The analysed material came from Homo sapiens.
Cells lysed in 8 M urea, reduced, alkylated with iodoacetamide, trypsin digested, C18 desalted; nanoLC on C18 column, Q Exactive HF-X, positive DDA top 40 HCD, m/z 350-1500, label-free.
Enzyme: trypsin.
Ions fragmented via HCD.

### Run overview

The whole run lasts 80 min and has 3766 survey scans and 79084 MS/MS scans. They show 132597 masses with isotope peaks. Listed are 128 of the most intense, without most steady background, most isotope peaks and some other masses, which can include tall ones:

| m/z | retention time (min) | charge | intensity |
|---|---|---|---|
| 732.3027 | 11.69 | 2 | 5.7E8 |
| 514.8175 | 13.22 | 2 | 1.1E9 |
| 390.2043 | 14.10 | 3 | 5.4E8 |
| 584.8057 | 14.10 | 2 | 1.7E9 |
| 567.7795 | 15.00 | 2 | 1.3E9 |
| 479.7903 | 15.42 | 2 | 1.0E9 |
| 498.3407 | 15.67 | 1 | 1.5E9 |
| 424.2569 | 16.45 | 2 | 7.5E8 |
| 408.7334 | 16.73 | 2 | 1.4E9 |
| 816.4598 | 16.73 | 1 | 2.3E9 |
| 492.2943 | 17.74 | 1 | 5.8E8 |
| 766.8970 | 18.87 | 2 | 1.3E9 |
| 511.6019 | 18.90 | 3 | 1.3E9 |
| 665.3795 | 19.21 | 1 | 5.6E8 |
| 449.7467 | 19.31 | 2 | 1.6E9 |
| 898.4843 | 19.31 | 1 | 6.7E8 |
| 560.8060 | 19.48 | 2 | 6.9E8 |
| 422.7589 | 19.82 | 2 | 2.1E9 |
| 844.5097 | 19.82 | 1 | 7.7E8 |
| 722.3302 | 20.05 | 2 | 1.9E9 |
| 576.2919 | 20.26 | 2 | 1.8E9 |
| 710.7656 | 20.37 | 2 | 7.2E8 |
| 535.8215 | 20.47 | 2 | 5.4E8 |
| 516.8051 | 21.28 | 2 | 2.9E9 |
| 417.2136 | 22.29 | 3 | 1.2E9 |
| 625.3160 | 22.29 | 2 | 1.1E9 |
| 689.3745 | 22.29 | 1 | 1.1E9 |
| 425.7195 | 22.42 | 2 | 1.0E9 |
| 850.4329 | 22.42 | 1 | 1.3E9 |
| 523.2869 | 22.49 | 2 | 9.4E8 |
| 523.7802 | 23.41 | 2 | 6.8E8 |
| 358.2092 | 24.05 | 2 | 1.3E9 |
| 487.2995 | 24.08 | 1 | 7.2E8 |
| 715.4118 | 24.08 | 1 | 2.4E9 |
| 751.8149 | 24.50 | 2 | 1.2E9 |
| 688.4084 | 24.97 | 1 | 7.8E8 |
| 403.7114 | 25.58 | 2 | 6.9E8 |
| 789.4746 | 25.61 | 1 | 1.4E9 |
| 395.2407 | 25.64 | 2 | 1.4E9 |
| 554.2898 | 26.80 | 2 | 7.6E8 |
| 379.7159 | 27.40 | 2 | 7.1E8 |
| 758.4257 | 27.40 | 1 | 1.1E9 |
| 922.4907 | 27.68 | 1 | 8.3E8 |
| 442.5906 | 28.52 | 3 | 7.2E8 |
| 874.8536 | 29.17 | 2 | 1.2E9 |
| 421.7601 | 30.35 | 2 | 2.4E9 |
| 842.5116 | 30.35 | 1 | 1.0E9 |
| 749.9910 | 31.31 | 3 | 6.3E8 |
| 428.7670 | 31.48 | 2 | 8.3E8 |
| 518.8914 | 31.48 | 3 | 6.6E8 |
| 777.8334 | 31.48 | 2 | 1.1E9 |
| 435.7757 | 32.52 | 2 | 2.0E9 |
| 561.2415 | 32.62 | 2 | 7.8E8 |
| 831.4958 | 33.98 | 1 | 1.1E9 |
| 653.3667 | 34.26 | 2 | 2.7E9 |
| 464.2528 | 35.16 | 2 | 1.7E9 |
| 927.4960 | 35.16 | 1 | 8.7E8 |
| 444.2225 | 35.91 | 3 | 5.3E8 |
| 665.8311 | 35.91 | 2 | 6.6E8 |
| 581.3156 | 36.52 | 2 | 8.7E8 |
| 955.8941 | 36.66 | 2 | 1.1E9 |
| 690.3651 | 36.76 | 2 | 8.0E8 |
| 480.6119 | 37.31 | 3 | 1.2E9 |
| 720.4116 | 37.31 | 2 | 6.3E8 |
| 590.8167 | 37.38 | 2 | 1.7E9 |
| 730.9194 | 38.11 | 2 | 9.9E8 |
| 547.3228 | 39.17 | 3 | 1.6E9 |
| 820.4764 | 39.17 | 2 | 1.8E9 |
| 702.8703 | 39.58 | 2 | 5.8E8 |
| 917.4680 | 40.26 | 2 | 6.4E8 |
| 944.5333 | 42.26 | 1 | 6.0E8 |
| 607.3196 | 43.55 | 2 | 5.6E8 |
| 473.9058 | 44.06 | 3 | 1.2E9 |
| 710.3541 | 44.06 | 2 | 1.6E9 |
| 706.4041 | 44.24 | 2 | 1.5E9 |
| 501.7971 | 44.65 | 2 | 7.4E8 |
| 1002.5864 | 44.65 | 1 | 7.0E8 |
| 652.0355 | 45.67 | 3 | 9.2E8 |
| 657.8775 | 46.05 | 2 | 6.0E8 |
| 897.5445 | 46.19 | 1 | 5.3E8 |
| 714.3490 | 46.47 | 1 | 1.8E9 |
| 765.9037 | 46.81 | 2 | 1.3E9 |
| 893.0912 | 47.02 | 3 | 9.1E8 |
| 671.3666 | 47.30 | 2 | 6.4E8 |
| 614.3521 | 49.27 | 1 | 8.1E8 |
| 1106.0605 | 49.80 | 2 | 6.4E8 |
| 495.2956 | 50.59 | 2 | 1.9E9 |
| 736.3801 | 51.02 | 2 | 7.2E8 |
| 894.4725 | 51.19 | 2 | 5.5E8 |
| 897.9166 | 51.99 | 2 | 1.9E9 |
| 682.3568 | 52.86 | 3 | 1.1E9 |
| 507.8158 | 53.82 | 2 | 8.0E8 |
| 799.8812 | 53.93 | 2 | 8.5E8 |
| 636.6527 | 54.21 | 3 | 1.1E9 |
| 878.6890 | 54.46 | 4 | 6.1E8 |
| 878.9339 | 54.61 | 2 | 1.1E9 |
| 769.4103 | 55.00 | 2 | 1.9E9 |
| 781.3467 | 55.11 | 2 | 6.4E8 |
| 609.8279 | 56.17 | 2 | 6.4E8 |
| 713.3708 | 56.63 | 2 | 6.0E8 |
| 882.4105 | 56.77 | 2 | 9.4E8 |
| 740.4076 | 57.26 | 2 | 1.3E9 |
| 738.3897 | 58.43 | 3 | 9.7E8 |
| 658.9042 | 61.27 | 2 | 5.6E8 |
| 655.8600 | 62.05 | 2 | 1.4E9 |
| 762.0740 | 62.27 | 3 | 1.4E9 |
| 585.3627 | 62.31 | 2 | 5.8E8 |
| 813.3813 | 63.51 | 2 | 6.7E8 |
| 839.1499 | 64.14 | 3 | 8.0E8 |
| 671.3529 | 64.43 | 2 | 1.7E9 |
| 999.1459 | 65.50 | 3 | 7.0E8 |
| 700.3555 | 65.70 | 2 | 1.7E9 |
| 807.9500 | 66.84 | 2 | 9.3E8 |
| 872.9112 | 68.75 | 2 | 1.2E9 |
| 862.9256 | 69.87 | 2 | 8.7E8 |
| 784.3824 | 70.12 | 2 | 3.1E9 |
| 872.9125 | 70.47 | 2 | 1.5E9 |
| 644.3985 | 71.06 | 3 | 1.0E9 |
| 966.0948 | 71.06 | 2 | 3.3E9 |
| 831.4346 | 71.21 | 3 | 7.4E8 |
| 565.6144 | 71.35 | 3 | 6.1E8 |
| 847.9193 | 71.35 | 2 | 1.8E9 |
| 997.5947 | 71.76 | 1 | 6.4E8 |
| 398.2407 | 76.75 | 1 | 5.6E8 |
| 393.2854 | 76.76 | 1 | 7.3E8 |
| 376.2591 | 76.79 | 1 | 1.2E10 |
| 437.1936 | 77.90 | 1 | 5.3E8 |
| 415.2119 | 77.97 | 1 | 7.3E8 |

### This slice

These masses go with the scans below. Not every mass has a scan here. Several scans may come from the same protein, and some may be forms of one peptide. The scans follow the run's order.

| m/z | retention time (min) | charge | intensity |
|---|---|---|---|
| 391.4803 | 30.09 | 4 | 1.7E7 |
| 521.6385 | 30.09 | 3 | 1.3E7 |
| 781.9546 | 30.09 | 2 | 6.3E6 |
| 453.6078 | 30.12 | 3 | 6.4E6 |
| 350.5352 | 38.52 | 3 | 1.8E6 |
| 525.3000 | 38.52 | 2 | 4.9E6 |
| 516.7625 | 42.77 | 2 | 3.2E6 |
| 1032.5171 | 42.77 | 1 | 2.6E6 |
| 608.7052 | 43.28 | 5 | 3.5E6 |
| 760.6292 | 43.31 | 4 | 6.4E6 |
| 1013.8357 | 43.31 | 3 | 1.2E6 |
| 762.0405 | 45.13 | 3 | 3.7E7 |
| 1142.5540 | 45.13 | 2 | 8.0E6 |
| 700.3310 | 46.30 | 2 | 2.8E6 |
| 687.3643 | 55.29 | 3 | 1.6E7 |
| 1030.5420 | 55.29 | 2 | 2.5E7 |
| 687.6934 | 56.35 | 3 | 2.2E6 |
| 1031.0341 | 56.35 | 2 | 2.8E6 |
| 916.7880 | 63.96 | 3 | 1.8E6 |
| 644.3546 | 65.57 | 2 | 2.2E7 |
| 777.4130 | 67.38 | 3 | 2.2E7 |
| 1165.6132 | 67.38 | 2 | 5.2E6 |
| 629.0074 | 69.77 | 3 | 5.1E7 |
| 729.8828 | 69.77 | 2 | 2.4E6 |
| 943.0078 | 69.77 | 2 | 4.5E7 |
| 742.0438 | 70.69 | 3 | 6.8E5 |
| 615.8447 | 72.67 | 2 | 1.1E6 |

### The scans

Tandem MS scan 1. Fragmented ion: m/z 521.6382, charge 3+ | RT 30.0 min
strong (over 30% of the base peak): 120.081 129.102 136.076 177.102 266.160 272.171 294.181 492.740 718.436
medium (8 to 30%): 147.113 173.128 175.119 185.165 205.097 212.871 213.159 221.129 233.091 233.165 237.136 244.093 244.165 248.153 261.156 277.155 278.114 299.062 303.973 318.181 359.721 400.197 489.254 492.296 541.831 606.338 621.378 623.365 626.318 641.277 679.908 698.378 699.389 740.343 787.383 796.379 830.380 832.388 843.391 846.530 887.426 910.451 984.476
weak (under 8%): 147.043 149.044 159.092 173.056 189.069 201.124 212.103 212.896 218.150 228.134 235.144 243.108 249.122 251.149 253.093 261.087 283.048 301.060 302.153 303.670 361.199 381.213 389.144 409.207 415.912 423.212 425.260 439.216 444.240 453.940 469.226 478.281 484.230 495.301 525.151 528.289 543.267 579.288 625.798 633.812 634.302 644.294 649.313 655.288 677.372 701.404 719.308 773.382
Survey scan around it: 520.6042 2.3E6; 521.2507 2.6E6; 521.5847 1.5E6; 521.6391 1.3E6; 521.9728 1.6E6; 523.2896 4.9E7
Assignments: 175.119 y1; 425.260 y3; 621.378 y5; 718.436 y6; 359.721 y6++; 846.530 y7; 492.296 y8++; 541.831 y9++; 623.365 y10++; 415.912 y10+++; 679.908 y11++; 205.097 b2; 318.181 b3; 701.404 y6-NH3; 177.102 a2; 294.181 int(PPV); 400.197 int(YVH); 528.289 int(YVHK); 120.081 imm(F); 136.076 imm(Y)
Peptide call: GFIYVHKPPVHIR - very high
Protein: FACT complex subunit SSRP1 (SSRP1, Q08945)

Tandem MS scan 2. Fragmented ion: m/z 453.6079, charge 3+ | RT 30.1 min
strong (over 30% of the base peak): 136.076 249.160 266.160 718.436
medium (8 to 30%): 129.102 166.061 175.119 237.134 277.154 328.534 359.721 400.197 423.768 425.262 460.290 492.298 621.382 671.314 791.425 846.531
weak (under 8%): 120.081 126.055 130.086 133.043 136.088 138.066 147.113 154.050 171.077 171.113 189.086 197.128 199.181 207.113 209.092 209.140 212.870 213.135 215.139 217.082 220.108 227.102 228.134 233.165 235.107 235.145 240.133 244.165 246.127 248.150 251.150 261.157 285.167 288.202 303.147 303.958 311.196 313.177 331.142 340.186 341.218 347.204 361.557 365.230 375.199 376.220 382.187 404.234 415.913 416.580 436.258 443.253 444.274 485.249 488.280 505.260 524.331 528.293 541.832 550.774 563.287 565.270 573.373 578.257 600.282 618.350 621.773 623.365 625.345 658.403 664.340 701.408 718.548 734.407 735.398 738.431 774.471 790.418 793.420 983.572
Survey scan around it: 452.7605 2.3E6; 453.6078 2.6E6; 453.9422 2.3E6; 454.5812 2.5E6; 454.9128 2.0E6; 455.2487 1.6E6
Relative to scan 1, this peptide measures about 204.09 Da lighter. The peaks in common include that scan's y5, y6, y6++, y7, y8++, y9++, y10++ and y10+++.
Assignments: 175.119 y1; 288.202 y2; 425.262 y3; 213.135 y3++; 524.331 y4; 621.382 y5; 311.196 y5++; 718.436 y6; 359.721 y6++; 846.531 y7; 423.768 y7++; 492.298 y8++; 328.534 y8+++; 541.832 y9++; 361.557 y9+++; 623.365 y10++; 415.913 y10+++; 277.154 b2; 376.220 b3; 738.431 b6; 701.408 y6-NH3; 249.160 a2; 197.128 int(PV); 209.140 int(VH-CO); 237.134 int(VH); 251.150 int(HI); 266.160 int(HK); 365.230 int(VHK); 400.197 int(YVH); 528.293 int(YVHK); 136.076 imm(Y)
Peptide call: IYVHKPPVHIR - very high
Protein: FACT complex subunit SSRP1 (SSRP1, Q08945)

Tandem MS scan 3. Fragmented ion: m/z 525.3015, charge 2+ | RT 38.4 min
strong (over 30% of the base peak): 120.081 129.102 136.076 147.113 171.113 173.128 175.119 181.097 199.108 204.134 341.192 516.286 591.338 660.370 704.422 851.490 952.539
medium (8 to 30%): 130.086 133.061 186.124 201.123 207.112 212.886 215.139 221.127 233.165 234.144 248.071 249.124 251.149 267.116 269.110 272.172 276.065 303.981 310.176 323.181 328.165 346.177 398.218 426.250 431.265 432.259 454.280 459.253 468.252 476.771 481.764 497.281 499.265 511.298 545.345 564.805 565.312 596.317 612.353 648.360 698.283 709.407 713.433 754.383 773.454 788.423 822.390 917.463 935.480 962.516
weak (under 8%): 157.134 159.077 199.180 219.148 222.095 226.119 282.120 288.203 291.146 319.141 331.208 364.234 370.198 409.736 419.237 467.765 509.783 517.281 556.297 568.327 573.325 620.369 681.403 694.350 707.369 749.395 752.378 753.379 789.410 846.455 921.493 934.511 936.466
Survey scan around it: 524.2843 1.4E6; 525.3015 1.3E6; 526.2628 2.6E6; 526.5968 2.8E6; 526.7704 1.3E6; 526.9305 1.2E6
Assignments: 147.113 y1; 204.134 y2; 341.192 y3; 454.280 y4; 591.338 y5; 704.422 y6; 851.490 y7; 426.250 y7++; 952.539 y8; 476.771 y8++; 199.108 b2; 346.177 b3; 459.253 b4; 596.317 b5; 709.407 b6; 846.455 b7; 129.102 y1-H2O; 130.086 y1-NH3; 186.124 y2-H2O; 323.181 y3-H2O; 934.511 y8-H2O; 467.765 y8-H2O++; 468.252 y8-NH3++; 181.097 b2-H2O; 328.165 b3-H2O; 171.113 a2; 431.265 a4; 568.327 a5; 516.286 prec-H2O++; 221.127 int(TF-CO); 249.124 int(TF); 251.149 int(LH); 364.234 int(LHL); 398.218 int(FLH); 499.265 int(TFLH); 120.081 imm(F)
Peptide call: PTFLHLHGK - very high
Protein: FACT complex subunit SSRP1 (SSRP1, Q08945)

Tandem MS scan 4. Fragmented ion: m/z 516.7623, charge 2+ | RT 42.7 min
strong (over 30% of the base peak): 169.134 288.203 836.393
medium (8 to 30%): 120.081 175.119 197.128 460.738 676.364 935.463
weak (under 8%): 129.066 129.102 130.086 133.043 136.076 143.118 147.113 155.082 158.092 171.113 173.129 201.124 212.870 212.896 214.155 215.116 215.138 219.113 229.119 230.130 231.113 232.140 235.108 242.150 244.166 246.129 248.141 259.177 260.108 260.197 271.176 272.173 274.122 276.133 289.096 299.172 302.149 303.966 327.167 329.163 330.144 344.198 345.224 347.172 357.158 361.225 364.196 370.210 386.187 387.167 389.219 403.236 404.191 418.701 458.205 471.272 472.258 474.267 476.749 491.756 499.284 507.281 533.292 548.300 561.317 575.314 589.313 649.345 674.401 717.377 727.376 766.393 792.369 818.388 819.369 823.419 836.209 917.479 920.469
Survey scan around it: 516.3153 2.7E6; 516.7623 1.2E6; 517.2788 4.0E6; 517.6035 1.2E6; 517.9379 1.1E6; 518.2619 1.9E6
Assignments: 175.119 y1; 232.140 y2; 345.224 y3; 474.267 y4; 575.314 y5; 676.364 y6; 836.393 y7; 418.701 y7++; 935.463 y8; 197.128 b2; 357.158 b3; 458.205 b4; 158.092 y1-NH3; 215.116 y2-NH3; 818.388 y7-H2O; 819.369 y7-NH3; 169.134 a2; 329.163 a3; 133.043 imm(C(cam))
Peptide call: PVC(+57.02)TTELGR - very high
Protein: Peroxiredoxin-6 (PRDX6, P30041)

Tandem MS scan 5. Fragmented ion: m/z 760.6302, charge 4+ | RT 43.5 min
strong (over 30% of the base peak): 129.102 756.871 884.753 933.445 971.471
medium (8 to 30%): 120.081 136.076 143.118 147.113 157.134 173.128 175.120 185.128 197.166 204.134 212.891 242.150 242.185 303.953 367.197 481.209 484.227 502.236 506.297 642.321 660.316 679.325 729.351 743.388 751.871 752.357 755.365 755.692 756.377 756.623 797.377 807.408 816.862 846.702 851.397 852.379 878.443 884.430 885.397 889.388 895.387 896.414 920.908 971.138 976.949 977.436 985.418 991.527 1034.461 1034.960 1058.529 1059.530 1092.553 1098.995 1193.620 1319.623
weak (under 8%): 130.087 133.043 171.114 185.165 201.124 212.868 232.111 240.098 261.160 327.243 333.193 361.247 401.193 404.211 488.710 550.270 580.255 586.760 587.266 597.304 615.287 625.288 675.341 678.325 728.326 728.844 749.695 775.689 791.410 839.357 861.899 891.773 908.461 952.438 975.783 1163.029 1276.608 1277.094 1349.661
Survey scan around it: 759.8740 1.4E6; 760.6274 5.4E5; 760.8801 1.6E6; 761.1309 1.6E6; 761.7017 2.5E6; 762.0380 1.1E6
Assignments: 147.113 y1; 261.160 y2; 550.270 y5; 678.325 y6; 791.410 y7; 878.443 y8; 991.527 y9; 1193.620 y11; 615.287 b10++; 679.325 b11++; 749.695 b19+++; 129.102 y1-H2O; 130.087 y1-NH3; 660.316 y6-H2O; 120.081 imm(F); 136.076 imm(Y)
Peptide call: HLYDPKMQTDKPFDQTTISLQMGTNK with an M+2 precursor - high
Protein: Calponin-3 (CNN3, Q15417)

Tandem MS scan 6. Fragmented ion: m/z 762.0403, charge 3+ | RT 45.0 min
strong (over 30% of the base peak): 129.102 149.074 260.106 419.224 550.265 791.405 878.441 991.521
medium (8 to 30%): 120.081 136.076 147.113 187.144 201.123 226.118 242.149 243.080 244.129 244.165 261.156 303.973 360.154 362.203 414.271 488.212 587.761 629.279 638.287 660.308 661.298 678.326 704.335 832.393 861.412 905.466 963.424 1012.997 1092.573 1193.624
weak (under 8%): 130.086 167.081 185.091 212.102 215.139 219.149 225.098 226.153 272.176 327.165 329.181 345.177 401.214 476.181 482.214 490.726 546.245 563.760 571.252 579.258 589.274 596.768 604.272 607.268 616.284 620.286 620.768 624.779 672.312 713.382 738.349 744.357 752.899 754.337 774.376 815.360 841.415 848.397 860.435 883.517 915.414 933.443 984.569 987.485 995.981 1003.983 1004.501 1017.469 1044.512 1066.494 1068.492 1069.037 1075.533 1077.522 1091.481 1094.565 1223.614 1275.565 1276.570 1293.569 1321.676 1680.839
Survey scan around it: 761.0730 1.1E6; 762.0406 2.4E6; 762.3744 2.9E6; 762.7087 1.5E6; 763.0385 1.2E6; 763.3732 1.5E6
Assignments: 147.113 y1; 261.156 y2; 362.203 y3; 419.224 y4; 550.265 y5; 678.326 y6; 791.405 y7; 878.441 y8; 991.521 y9; 1092.573 y10; 1193.624 y11; 1321.676 y12; 1680.839 y15; 1012.997 y18++; 260.106 b2; 476.181 b4; 604.272 b5; 848.397 b7; 963.424 b8; 482.214 b8++; 1091.481 b9; 546.245 b9++; 596.768 b10++; 1293.569 b11; 933.443 b16++; 129.102 y1-H2O; 130.086 y1-NH3; 244.129 y2-NH3; 345.177 y3-NH3; 401.214 y4-H2O; 660.308 y6-H2O; 661.298 y6-NH3; 774.376 y7-NH3; 860.435 y8-H2O; 861.412 y8-NH3; 243.080 b2-NH3; 587.761 b10-H2O++; 1275.565 b11-H2O; 638.287 b11-H2O++; 738.349 b13-H2O++; 187.144 int(TI-CO); 201.123 int(IS); 215.139 int(TI); 226.153 int(KP); 242.149 int(LQ); 329.181 int(SLQ); 360.154 int(PFD); 488.212 int(PFDQ); 120.081 imm(F); 1276.570 b11-H2O isotope
Peptide call: MQTDKPFDQTTISLQMGTNK - very high
Protein: Calponin-3 (CNN3, Q15417)

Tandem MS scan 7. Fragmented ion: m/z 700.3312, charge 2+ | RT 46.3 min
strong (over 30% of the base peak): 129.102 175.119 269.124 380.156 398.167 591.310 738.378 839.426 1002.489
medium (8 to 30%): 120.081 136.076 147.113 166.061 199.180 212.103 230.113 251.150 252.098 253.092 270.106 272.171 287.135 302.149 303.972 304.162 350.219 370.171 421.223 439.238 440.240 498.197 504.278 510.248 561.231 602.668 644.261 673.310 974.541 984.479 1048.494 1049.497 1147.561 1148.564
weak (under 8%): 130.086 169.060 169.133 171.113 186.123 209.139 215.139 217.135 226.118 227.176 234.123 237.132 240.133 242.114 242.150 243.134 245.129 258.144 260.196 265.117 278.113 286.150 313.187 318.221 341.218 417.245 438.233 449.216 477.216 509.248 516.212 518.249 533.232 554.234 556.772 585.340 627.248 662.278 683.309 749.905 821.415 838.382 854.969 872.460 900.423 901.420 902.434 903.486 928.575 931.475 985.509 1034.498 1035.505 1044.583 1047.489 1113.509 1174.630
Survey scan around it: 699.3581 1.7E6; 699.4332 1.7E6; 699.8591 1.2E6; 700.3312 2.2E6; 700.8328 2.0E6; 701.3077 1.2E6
Assignments: 175.119 y1; 304.162 y2; 417.245 y3; 504.278 y4; 591.310 y5; 738.378 y6; 839.426 y7; 1002.489 y8; 169.060 b2; 270.106 b3; 398.167 b4; 561.231 b5; 662.278 b6; 286.150 y2-H2O; 287.135 y2-NH3; 821.415 y7-H2O; 984.479 y8-H2O; 556.772 y9-H2O++; 252.098 b3-H2O; 380.156 b4-H2O; 644.261 b6-H2O; 242.114 a3; 370.171 a4; 533.232 a5; 212.103 int(TQ-H2O); 215.139 int(IE-CO); 230.113 int(TQ); 243.134 int(IE); 265.117 int(YT); 120.081 imm(F); 136.076 imm(Y)
Peptide call: (-17.03)-QGTQYTFSSIER - very high
Protein: FACT complex subunit SSRP1 (SSRP1, Q08945)

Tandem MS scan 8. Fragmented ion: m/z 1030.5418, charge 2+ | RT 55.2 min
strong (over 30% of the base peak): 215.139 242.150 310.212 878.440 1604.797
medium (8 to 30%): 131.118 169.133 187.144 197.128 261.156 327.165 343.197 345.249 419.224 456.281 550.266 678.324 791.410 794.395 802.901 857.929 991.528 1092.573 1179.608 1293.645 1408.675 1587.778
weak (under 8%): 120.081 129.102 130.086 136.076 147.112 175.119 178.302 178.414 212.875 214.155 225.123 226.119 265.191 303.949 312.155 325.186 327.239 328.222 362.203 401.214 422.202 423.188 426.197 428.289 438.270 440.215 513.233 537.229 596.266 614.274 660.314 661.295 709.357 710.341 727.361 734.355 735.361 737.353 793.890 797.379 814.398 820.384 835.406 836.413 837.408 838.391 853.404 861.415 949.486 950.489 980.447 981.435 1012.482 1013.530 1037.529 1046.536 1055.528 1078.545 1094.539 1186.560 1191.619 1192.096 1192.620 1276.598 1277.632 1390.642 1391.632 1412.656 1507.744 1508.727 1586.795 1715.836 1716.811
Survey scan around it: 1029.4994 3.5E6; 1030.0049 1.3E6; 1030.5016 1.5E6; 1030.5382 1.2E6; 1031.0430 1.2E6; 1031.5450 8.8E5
Assignments: 147.112 y1; 261.156 y2; 362.203 y3; 419.224 y4; 550.266 y5; 678.324 y6; 791.410 y7; 878.440 y8; 991.528 y9; 1092.573 y10; 1179.608 y11; 1293.645 y12; 1408.675 y13; 1507.744 y14; 1604.797 y15; 802.901 y15++; 215.139 b2; 328.222 b3; 456.281 b4; 129.102 y1-H2O; 130.086 y1-NH3; 401.214 y4-H2O; 660.314 y6-H2O; 661.295 y6-NH3; 861.415 y8-NH3; 1586.795 y15-H2O; 1587.778 y15-NH3; 793.890 y15-H2O++; 794.395 y15-NH3++; 1715.836 y16-NH3; 857.929 y16-H2O++; 197.128 b2-H2O; 310.212 b3-H2O; 438.270 b4-H2O; 950.489 b9-H2O; 187.144 a2; 428.289 a4; 214.155 int(LQ-CO); 226.119 int(QP); 242.150 int(LQ); 312.155 int(PVD); 325.186 int(QPV); 343.197 int(TLQ); 426.197 int(PVDN); 440.215 int(QPVD); 513.233 int(PVDNS); 614.274 int(PVDNST)
Peptide call: LTLQPVDNSTISLQMGTNK - very high
Protein: Calponin-3 (CNN3, Q15417)

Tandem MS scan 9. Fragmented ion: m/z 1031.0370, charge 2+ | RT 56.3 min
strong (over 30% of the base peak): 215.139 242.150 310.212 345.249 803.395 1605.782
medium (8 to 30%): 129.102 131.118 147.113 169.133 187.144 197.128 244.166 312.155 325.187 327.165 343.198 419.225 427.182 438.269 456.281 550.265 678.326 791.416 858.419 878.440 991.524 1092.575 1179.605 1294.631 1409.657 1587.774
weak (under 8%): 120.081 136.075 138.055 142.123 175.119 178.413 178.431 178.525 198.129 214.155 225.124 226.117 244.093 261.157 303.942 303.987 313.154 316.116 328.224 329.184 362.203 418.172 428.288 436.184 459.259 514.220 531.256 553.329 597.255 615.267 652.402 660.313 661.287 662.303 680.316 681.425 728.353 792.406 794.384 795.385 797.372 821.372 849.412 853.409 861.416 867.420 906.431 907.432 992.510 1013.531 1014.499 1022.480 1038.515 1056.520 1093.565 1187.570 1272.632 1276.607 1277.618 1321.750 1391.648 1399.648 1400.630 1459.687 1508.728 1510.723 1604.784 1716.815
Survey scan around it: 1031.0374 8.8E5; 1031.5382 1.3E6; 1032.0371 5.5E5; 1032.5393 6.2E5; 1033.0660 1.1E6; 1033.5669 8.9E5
Compared with scan 8, this peptide measures about 0.99 Da heavier. Shared peaks include that scan's y4, y5, y6, y7, y8, y9, y10 and y11. Shifted by that mass, divided by the ion's charge: that scan's y12 to 1294.631, y13 to 1409.657, y14 to 1508.728, y15 to 1605.782, y15++ to 803.395.
Assignments: 147.113 y1; 261.157 y2; 362.203 y3; 419.225 y4; 550.265 y5; 678.326 y6; 791.416 y7; 878.440 y8; 991.524 y9; 1092.575 y10; 1179.605 y11; 1294.631 y12; 1409.657 y13; 1508.728 y14; 1605.782 y15; 803.395 y15++; 867.420 y16++; 215.139 b2; 328.224 b3; 456.281 b4; 652.402 b6; 129.102 y1-H2O; 660.313 y6-H2O; 861.416 y8-NH3; 1391.648 y13-H2O; 1587.774 y15-H2O; 794.384 y15-H2O++; 1716.815 y16-NH3; 858.419 y16-H2O++; 197.128 b2-H2O; 310.212 b3-H2O; 438.269 b4-H2O; 187.144 a2; 428.288 a4; 214.155 int(LQ-CO); 226.117 int(QP); 242.150 int(LQ); 312.155 int(PVD); 325.187 int(QPV); 329.184 int(SLQ); 343.198 int(TLQ); 418.172 int(QMGT); 427.182 int(PVDN(+0.98)); 615.267 int(PVDN(+0.98)ST)
Peptide call: LTLQPVDN(+0.98)STISLQMGTNK - very high
Protein: Calponin-3 (CNN3, Q15417)

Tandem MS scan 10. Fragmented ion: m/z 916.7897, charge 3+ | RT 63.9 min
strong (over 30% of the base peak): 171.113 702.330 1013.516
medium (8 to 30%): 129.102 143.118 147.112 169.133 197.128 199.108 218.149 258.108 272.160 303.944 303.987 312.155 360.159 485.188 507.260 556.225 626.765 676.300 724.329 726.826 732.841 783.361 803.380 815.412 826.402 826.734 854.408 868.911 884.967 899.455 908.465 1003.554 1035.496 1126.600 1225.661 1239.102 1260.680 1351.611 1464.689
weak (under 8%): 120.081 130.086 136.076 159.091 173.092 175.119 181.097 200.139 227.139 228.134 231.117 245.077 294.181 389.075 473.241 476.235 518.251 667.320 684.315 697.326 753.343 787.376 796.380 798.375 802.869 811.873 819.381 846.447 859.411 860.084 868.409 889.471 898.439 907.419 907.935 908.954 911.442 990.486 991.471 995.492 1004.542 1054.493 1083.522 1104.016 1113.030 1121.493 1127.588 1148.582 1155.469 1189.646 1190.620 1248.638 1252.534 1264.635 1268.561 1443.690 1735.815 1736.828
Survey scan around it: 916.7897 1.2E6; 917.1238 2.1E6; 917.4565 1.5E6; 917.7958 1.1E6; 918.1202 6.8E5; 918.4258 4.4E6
Assignments: 147.112 y1; 218.149 y2; 476.235 y4; 702.330 y6; 815.412 y7; 1013.516 y9; 507.260 y9++; 1126.600 y10; 1225.661 y11; 1736.828 y16; 868.911 y16++; 990.486 y18++; 1083.522 y19++; 1239.102 y22++; 826.402 y22+++; 860.084 y23+++; 171.113 b2; 272.160 b3; 811.873 b15++; 1735.815 b16; 868.409 b16++; 129.102 y1-H2O; 130.086 y1-NH3; 200.139 y2-H2O; 684.315 y6-H2O; 798.375 y7-NH3; 898.439 y8-H2O; 995.492 b9-NH3; 753.343 b14-H2O++; 802.869 b15-H2O++; 859.411 b16-H2O++; 907.935 b17-H2O++; 143.118 a2; 169.133 int(PV-CO); 173.092 int(AT); 181.097 int(TP-H2O); 197.128 int(PV); 199.108 int(TP); 231.117 int(VM); 312.155 int(PVD); 485.188 int(PEEE); 556.225 int(PEEEA); 159.091 imm(W); 826.734 y22+++ isotope
Peptide call: VATPVDWKDGDSVMVLPTIPEEEAK and a sodium ion in place of a proton (+21.982 Da), position not fixed by the fragments - high
Protein: Peroxiredoxin-6 (PRDX6, P30041)

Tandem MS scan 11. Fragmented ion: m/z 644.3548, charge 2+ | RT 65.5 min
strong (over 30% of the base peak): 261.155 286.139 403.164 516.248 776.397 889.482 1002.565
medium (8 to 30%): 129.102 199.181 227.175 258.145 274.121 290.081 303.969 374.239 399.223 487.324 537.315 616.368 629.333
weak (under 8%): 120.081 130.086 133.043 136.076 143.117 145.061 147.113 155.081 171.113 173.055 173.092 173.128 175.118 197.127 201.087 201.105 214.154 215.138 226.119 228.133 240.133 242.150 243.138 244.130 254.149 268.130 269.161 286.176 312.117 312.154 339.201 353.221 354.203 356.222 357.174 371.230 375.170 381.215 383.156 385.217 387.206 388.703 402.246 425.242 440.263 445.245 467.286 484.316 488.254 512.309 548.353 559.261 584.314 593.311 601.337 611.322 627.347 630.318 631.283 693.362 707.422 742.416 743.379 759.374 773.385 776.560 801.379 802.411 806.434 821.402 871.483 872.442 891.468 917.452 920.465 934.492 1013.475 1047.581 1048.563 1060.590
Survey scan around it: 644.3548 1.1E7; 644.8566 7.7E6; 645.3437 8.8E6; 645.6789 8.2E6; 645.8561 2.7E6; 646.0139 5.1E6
Assignments: 147.113 y1; 261.155 y2; 374.239 y3; 487.324 y4; 616.368 y5; 776.397 y6; 388.703 y6++; 889.482 y7; 445.245 y7++; 1002.565 y8; 173.055 b2; 286.139 b3; 399.223 b4; 512.309 b5; 801.379 b7; 129.102 y1-H2O; 130.086 y1-NH3; 244.130 y2-NH3; 759.374 y6-NH3; 268.130 b3-H2O; 381.215 b4-H2O; 145.061 a2; 258.145 a3; 371.230 a4; 484.316 a5; 773.385 a7; 143.117 int(GI-CO); 171.113 int(GI); 199.181 int(II-CO); 227.175 int(II); 228.133 int(IN); 274.121 int(LC(+57.02)); 290.081 int(C(+57.02)E); 387.206 int(ILC(+57.02)); 403.164 int(LC(+57.02)E); 516.248 int(ILC(+57.02)E); 133.043 imm(C(cam))
Peptide call: DGIILC(+57.02)ELINK - very high
Protein: Calponin-3 (CNN3, Q15417)
Likely interfering peptide: DNHLLGTFDLTGIPPAPR, charge 3, m/z 645.35; its peaks: 175.118 y1; 440.263 y4; 537.315 y5; 707.422 y7; 1013.475 b9

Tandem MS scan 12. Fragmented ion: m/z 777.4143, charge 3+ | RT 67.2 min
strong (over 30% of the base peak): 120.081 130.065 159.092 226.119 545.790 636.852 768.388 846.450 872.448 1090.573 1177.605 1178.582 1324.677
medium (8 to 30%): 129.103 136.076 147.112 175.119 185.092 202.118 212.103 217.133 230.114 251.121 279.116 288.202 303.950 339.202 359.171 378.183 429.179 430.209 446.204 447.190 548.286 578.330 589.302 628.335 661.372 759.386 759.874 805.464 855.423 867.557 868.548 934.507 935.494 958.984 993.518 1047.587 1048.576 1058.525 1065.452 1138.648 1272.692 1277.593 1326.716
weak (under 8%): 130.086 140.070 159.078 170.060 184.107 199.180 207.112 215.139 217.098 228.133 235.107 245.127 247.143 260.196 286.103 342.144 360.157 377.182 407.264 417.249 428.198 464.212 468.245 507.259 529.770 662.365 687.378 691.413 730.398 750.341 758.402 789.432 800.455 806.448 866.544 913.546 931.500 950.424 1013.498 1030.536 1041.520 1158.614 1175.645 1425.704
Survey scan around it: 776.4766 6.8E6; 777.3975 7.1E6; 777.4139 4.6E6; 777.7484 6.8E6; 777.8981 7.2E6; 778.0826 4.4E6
Assignments: 147.112 y1; 260.196 y2; 407.264 y3; 578.330 y5; 691.413 y6; 805.464 y7; 934.507 y8; 1047.587 y9; 1175.645 y10; 1272.692 y11; 636.852 y11++; 758.402 b7; 872.448 b8; 1058.525 b9; 529.770 b9++; 129.103 y1-H2O; 130.086 y1-NH3; 1158.614 y10-NH3; 628.335 y11-NH3++; 855.423 b8-NH3; 1041.520 b9-NH3; 1030.536 a9; 339.202 int(PQL); 468.245 int(PQLE); 120.081 imm(F); 159.092 imm(W)
Peptide call: KVNESSLNWPQLENIGNFIK - very high
Protein: Calponin-3 (CNN3, Q15417)
Likely interfering peptide: MFVLDEADEMLSR, charge 2, m/z 778.36; its peaks: 175.119 y1; 279.116 b2; 378.183 b3; 750.341 y6; 950.424 y8; 1065.452 y9

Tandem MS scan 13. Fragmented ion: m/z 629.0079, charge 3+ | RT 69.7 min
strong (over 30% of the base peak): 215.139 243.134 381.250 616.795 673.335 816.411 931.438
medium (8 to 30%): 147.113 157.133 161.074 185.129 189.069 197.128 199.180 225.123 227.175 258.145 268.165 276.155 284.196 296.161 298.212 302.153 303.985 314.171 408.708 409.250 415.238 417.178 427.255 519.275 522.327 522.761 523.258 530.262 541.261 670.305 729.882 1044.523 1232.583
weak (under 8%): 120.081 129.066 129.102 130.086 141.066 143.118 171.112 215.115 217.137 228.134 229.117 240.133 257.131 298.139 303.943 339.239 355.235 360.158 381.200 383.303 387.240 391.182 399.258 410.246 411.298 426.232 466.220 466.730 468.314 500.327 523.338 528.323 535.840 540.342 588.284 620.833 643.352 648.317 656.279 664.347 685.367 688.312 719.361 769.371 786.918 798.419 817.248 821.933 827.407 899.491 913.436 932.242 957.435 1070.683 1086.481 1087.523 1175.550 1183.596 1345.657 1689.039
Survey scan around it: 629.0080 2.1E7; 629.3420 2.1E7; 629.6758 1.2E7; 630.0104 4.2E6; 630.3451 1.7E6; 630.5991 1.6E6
Assignments: 147.113 y1; 276.155 y2; 391.182 y3; 519.275 y4; 648.317 y5; 719.361 y6; 816.411 y7; 408.708 y7++; 931.438 y8; 466.220 y8++; 1044.523 y9; 522.761 y9++; 1175.550 y10; 588.284 y10++; 1232.583 y11; 616.795 y11++; 1345.657 y12; 673.335 y12++; 729.882 y13++; 821.933 y15++; 243.134 b2; 314.171 b3; 427.255 b4; 540.342 b5; 129.102 y1-H2O; 130.086 y1-NH3; 258.145 y2-H2O; 913.436 y8-H2O; 225.123 b2-H2O; 296.161 b3-H2O; 409.250 b4-H2O; 522.327 b5-H2O; 215.139 a2; 399.258 a4; 143.118 int(LG-CO); 157.133 int(LA-CO); 161.074 int(GM-CO); 171.112 int(LG); 185.129 int(LA); 189.069 int(GM); 199.180 int(IL-CO); 227.175 int(IL); 229.117 int(LD); 284.196 int(LLG); 298.139 int(PAE); 298.212 int(LAI); 302.153 int(LGM); 360.158 int(MLD); 411.298 int(LAIL); 415.238 int(LLGM); 417.178 int(GMLD); 426.232 int(PAEK); 541.261 int(PAEKD); 670.305 int(PAEKDE)
Peptide call: ELAILLGMLDPAEKDEK - very high
Protein: Peroxiredoxin-6 (PRDX6, P30041)

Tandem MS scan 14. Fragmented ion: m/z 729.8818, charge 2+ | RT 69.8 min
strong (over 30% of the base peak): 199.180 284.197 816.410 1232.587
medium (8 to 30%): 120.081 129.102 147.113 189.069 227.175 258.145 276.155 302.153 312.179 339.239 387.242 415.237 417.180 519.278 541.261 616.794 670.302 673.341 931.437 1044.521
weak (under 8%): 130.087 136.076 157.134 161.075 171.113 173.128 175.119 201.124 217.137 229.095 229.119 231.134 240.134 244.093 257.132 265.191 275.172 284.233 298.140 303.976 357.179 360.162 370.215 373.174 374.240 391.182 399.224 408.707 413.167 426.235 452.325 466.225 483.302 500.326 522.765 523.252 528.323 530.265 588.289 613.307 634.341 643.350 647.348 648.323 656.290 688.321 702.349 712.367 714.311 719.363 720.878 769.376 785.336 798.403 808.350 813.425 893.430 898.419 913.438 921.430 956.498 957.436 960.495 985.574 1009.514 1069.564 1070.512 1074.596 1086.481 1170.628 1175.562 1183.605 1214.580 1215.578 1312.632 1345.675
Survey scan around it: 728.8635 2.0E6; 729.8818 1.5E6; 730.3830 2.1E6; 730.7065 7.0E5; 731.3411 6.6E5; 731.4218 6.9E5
Relative to scan 13, this peptide measures about 426.25 Da lighter. The two peak together, so the shorter may have broken off the longer in the ion source. Shared peaks include that scan's y9, y9++, y10, y10++, y11, y11++, y12 and y12++.
Assignments: 147.113 y1; 276.155 y2; 391.182 y3; 519.278 y4; 648.323 y5; 719.363 y6; 816.410 y7; 408.707 y7++; 931.437 y8; 466.225 y8++; 1044.521 y9; 522.765 y9++; 1175.562 y10; 588.289 y10++; 1232.587 y11; 616.794 y11++; 1345.675 y12; 673.341 y12++; 227.175 b2; 284.197 b3; 415.237 b4; 528.323 b5; 643.350 b6; 1183.605 b11; 1312.632 b12; 129.102 y1-H2O; 130.087 y1-NH3; 258.145 y2-H2O; 373.174 y3-H2O; 798.403 y7-H2O; 1214.580 y11-H2O; 199.180 a2; 387.242 a4; 500.326 a5; 720.878 prec-H2O++; 161.075 int(GM-CO); 171.113 int(LG); 189.069 int(GM); 201.124 int(LD-CO); 229.119 int(LD); 298.140 int(PAE); 302.153 int(LGM); 360.162 int(MLD); 413.167 int(DPAE); 417.180 int(GMLD); 426.235 int(PAEK); 541.261 int(PAEKD); 670.302 int(PAEKDE); 1215.578 y11-H2O isotope
Peptide call: LLGMLDPAEKDEK - very high
Protein: Peroxiredoxin-6 (PRDX6, P30041)

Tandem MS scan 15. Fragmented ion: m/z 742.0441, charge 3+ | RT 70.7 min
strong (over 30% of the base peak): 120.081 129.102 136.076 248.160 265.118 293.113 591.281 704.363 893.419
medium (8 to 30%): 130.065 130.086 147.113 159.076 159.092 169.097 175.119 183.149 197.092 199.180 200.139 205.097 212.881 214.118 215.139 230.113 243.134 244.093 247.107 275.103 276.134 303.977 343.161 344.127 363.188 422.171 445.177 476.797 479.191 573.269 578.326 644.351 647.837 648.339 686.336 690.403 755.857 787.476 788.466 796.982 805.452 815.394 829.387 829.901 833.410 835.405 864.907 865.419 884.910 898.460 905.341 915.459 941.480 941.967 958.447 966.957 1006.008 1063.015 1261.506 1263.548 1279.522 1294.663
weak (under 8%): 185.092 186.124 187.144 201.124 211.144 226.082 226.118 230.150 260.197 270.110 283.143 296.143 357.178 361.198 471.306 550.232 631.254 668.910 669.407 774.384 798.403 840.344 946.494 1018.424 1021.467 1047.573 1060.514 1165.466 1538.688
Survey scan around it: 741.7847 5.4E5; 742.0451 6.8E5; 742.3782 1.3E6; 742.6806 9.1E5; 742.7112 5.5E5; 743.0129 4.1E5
Assignments: 147.113 y1; 260.197 y2; 578.326 y5; 805.452 y7; 1294.663 y11; 647.837 y11++; 941.480 y16++; 1006.008 y17++; 1063.015 y18++; 214.118 b2; 343.161 b3; 129.102 y1-H2O; 130.086 y1-NH3; 197.092 b2-NH3; 186.124 a2; 120.081 imm(F); 159.092 imm(W); 648.339 y11++ isotope
Peptide call: VNESSLNWPQLENIGNFIK plus a sodium ion in place of a proton (+21.982 Da), site not determined - low
Protein: Calponin-3 (CNN3, Q15417), if the peptide is right

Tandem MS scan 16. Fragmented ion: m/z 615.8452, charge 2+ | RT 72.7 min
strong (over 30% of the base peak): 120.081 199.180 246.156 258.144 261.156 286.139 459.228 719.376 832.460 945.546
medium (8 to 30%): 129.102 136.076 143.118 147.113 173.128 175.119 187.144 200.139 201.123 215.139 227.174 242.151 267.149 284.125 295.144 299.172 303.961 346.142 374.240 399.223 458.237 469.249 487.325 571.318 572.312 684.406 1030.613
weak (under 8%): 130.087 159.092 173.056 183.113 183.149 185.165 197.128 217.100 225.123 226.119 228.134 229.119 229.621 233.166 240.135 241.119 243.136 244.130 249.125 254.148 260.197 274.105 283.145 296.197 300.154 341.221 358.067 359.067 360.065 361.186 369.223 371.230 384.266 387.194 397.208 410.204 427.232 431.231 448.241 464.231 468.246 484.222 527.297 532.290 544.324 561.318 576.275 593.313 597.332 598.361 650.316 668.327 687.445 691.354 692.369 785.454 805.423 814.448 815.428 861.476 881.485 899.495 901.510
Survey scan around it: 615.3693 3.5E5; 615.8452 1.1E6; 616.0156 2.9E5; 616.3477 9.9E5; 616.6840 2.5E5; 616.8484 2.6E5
Compared with scan 11, the neutral mass is about 57.02 Da lighter. Shared peaks include that scan's b2, b3, b4, y1, y2, y3 and y4. Shifted by that mass: that scan's y6 to 719.376, y7 to 832.460, y8 to 945.546.
Assignments: 147.113 y1; 261.156 y2; 374.240 y3; 487.325 y4; 719.376 y6; 832.460 y7; 945.546 y8; 173.056 b2; 286.139 b3; 399.223 b4; 129.102 y1-H2O; 130.087 y1-NH3; 244.130 y2-NH3; 598.361 y5-H2O; 814.448 y7-H2O; 815.428 y7-NH3; 258.144 a3; 371.230 a4; 341.221 int(LIN); 346.142 int(LCE); 459.228 int(ILCE)
Peptide call: DGIILCELINK - very high
Protein: Calponin-3 (CNN3, Q15417)

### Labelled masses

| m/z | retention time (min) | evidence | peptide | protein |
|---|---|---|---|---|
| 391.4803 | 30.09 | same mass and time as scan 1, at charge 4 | GFIYVHKPPVHIR | SSRP1 |
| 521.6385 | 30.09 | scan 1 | GFIYVHKPPVHIR | SSRP1 |
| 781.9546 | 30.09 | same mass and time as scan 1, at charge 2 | GFIYVHKPPVHIR | SSRP1 |
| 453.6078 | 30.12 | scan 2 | IYVHKPPVHIR | SSRP1 |
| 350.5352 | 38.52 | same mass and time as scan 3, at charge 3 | PTFLHLHGK | SSRP1 |
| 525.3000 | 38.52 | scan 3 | PTFLHLHGK | SSRP1 |
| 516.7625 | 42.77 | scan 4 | PVC(+57.02)TTELGR | PRDX6 |
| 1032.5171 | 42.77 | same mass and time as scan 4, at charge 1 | PVC(+57.02)TTELGR | PRDX6 |
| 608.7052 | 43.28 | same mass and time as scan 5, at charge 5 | HLYDPKMQTDKPFDQTTISLQMGTNK with an M+2 precursor | CNN3 |
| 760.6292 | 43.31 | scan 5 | HLYDPKMQTDKPFDQTTISLQMGTNK with an M+2 precursor | CNN3 |
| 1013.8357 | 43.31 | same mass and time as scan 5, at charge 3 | HLYDPKMQTDKPFDQTTISLQMGTNK with an M+2 precursor | CNN3 |
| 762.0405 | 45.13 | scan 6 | MQTDKPFDQTTISLQMGTNK | CNN3 |
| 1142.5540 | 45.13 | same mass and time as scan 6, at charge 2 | MQTDKPFDQTTISLQMGTNK | CNN3 |
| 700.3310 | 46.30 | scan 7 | (-17.03)-QGTQYTFSSIER | SSRP1 |
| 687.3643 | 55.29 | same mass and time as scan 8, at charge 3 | LTLQPVDNSTISLQMGTNK | CNN3 |
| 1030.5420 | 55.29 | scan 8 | LTLQPVDNSTISLQMGTNK | CNN3 |
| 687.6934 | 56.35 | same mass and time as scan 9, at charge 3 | LTLQPVDN(+0.98)STISLQMGTNK | CNN3 |
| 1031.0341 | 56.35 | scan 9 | LTLQPVDN(+0.98)STISLQMGTNK | CNN3 |
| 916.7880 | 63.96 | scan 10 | VATPVDWKDGDSVMVLPTIPEEEAK, carrying a sodium ion in place of a proton (+21.982 Da) at an undetermined site | PRDX6 |
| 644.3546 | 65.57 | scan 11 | DGIILC(+57.02)ELINK | CNN3 |
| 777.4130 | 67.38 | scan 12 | KVNESSLNWPQLENIGNFIK | CNN3 |
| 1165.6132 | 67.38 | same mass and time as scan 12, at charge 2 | KVNESSLNWPQLENIGNFIK | CNN3 |
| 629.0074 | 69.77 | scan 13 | ELAILLGMLDPAEKDEK | PRDX6 |
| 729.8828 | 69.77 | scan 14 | LLGMLDPAEKDEK | PRDX6 |
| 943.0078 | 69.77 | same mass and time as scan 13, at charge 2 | ELAILLGMLDPAEKDEK | PRDX6 |
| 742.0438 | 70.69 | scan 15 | VNESSLNWPQLENIGNFIK, carrying a sodium ion in place of a proton (+21.982 Da) at an undetermined site (only a guess) | CNN3, if the peptide is right |
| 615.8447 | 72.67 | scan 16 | DGIILCELINK | CNN3 |

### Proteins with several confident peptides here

- Scans 1, 2, 3 and 7: 4 peptides of FACT complex subunit SSRP1 (SSRP1, Q08945). These scans cover residues 220-228, 358-370 and 397-408 of its 709 residues.
- Scans 4, 10, 13 and 14: 4 peptides of Peroxiredoxin-6 (PRDX6, P30041). These scans cover residues 45-53, 109-125 and 175-199 of its 224 residues.
- Scans 5, 6, 8, 9, 11, 12 and 16: 5 peptides of Calponin-3 (CNN3, Q15417). These scans cover residues 54-64, 72-91, 187-212 and 233-251 of its 329 residues. Scan 15 may belong here too.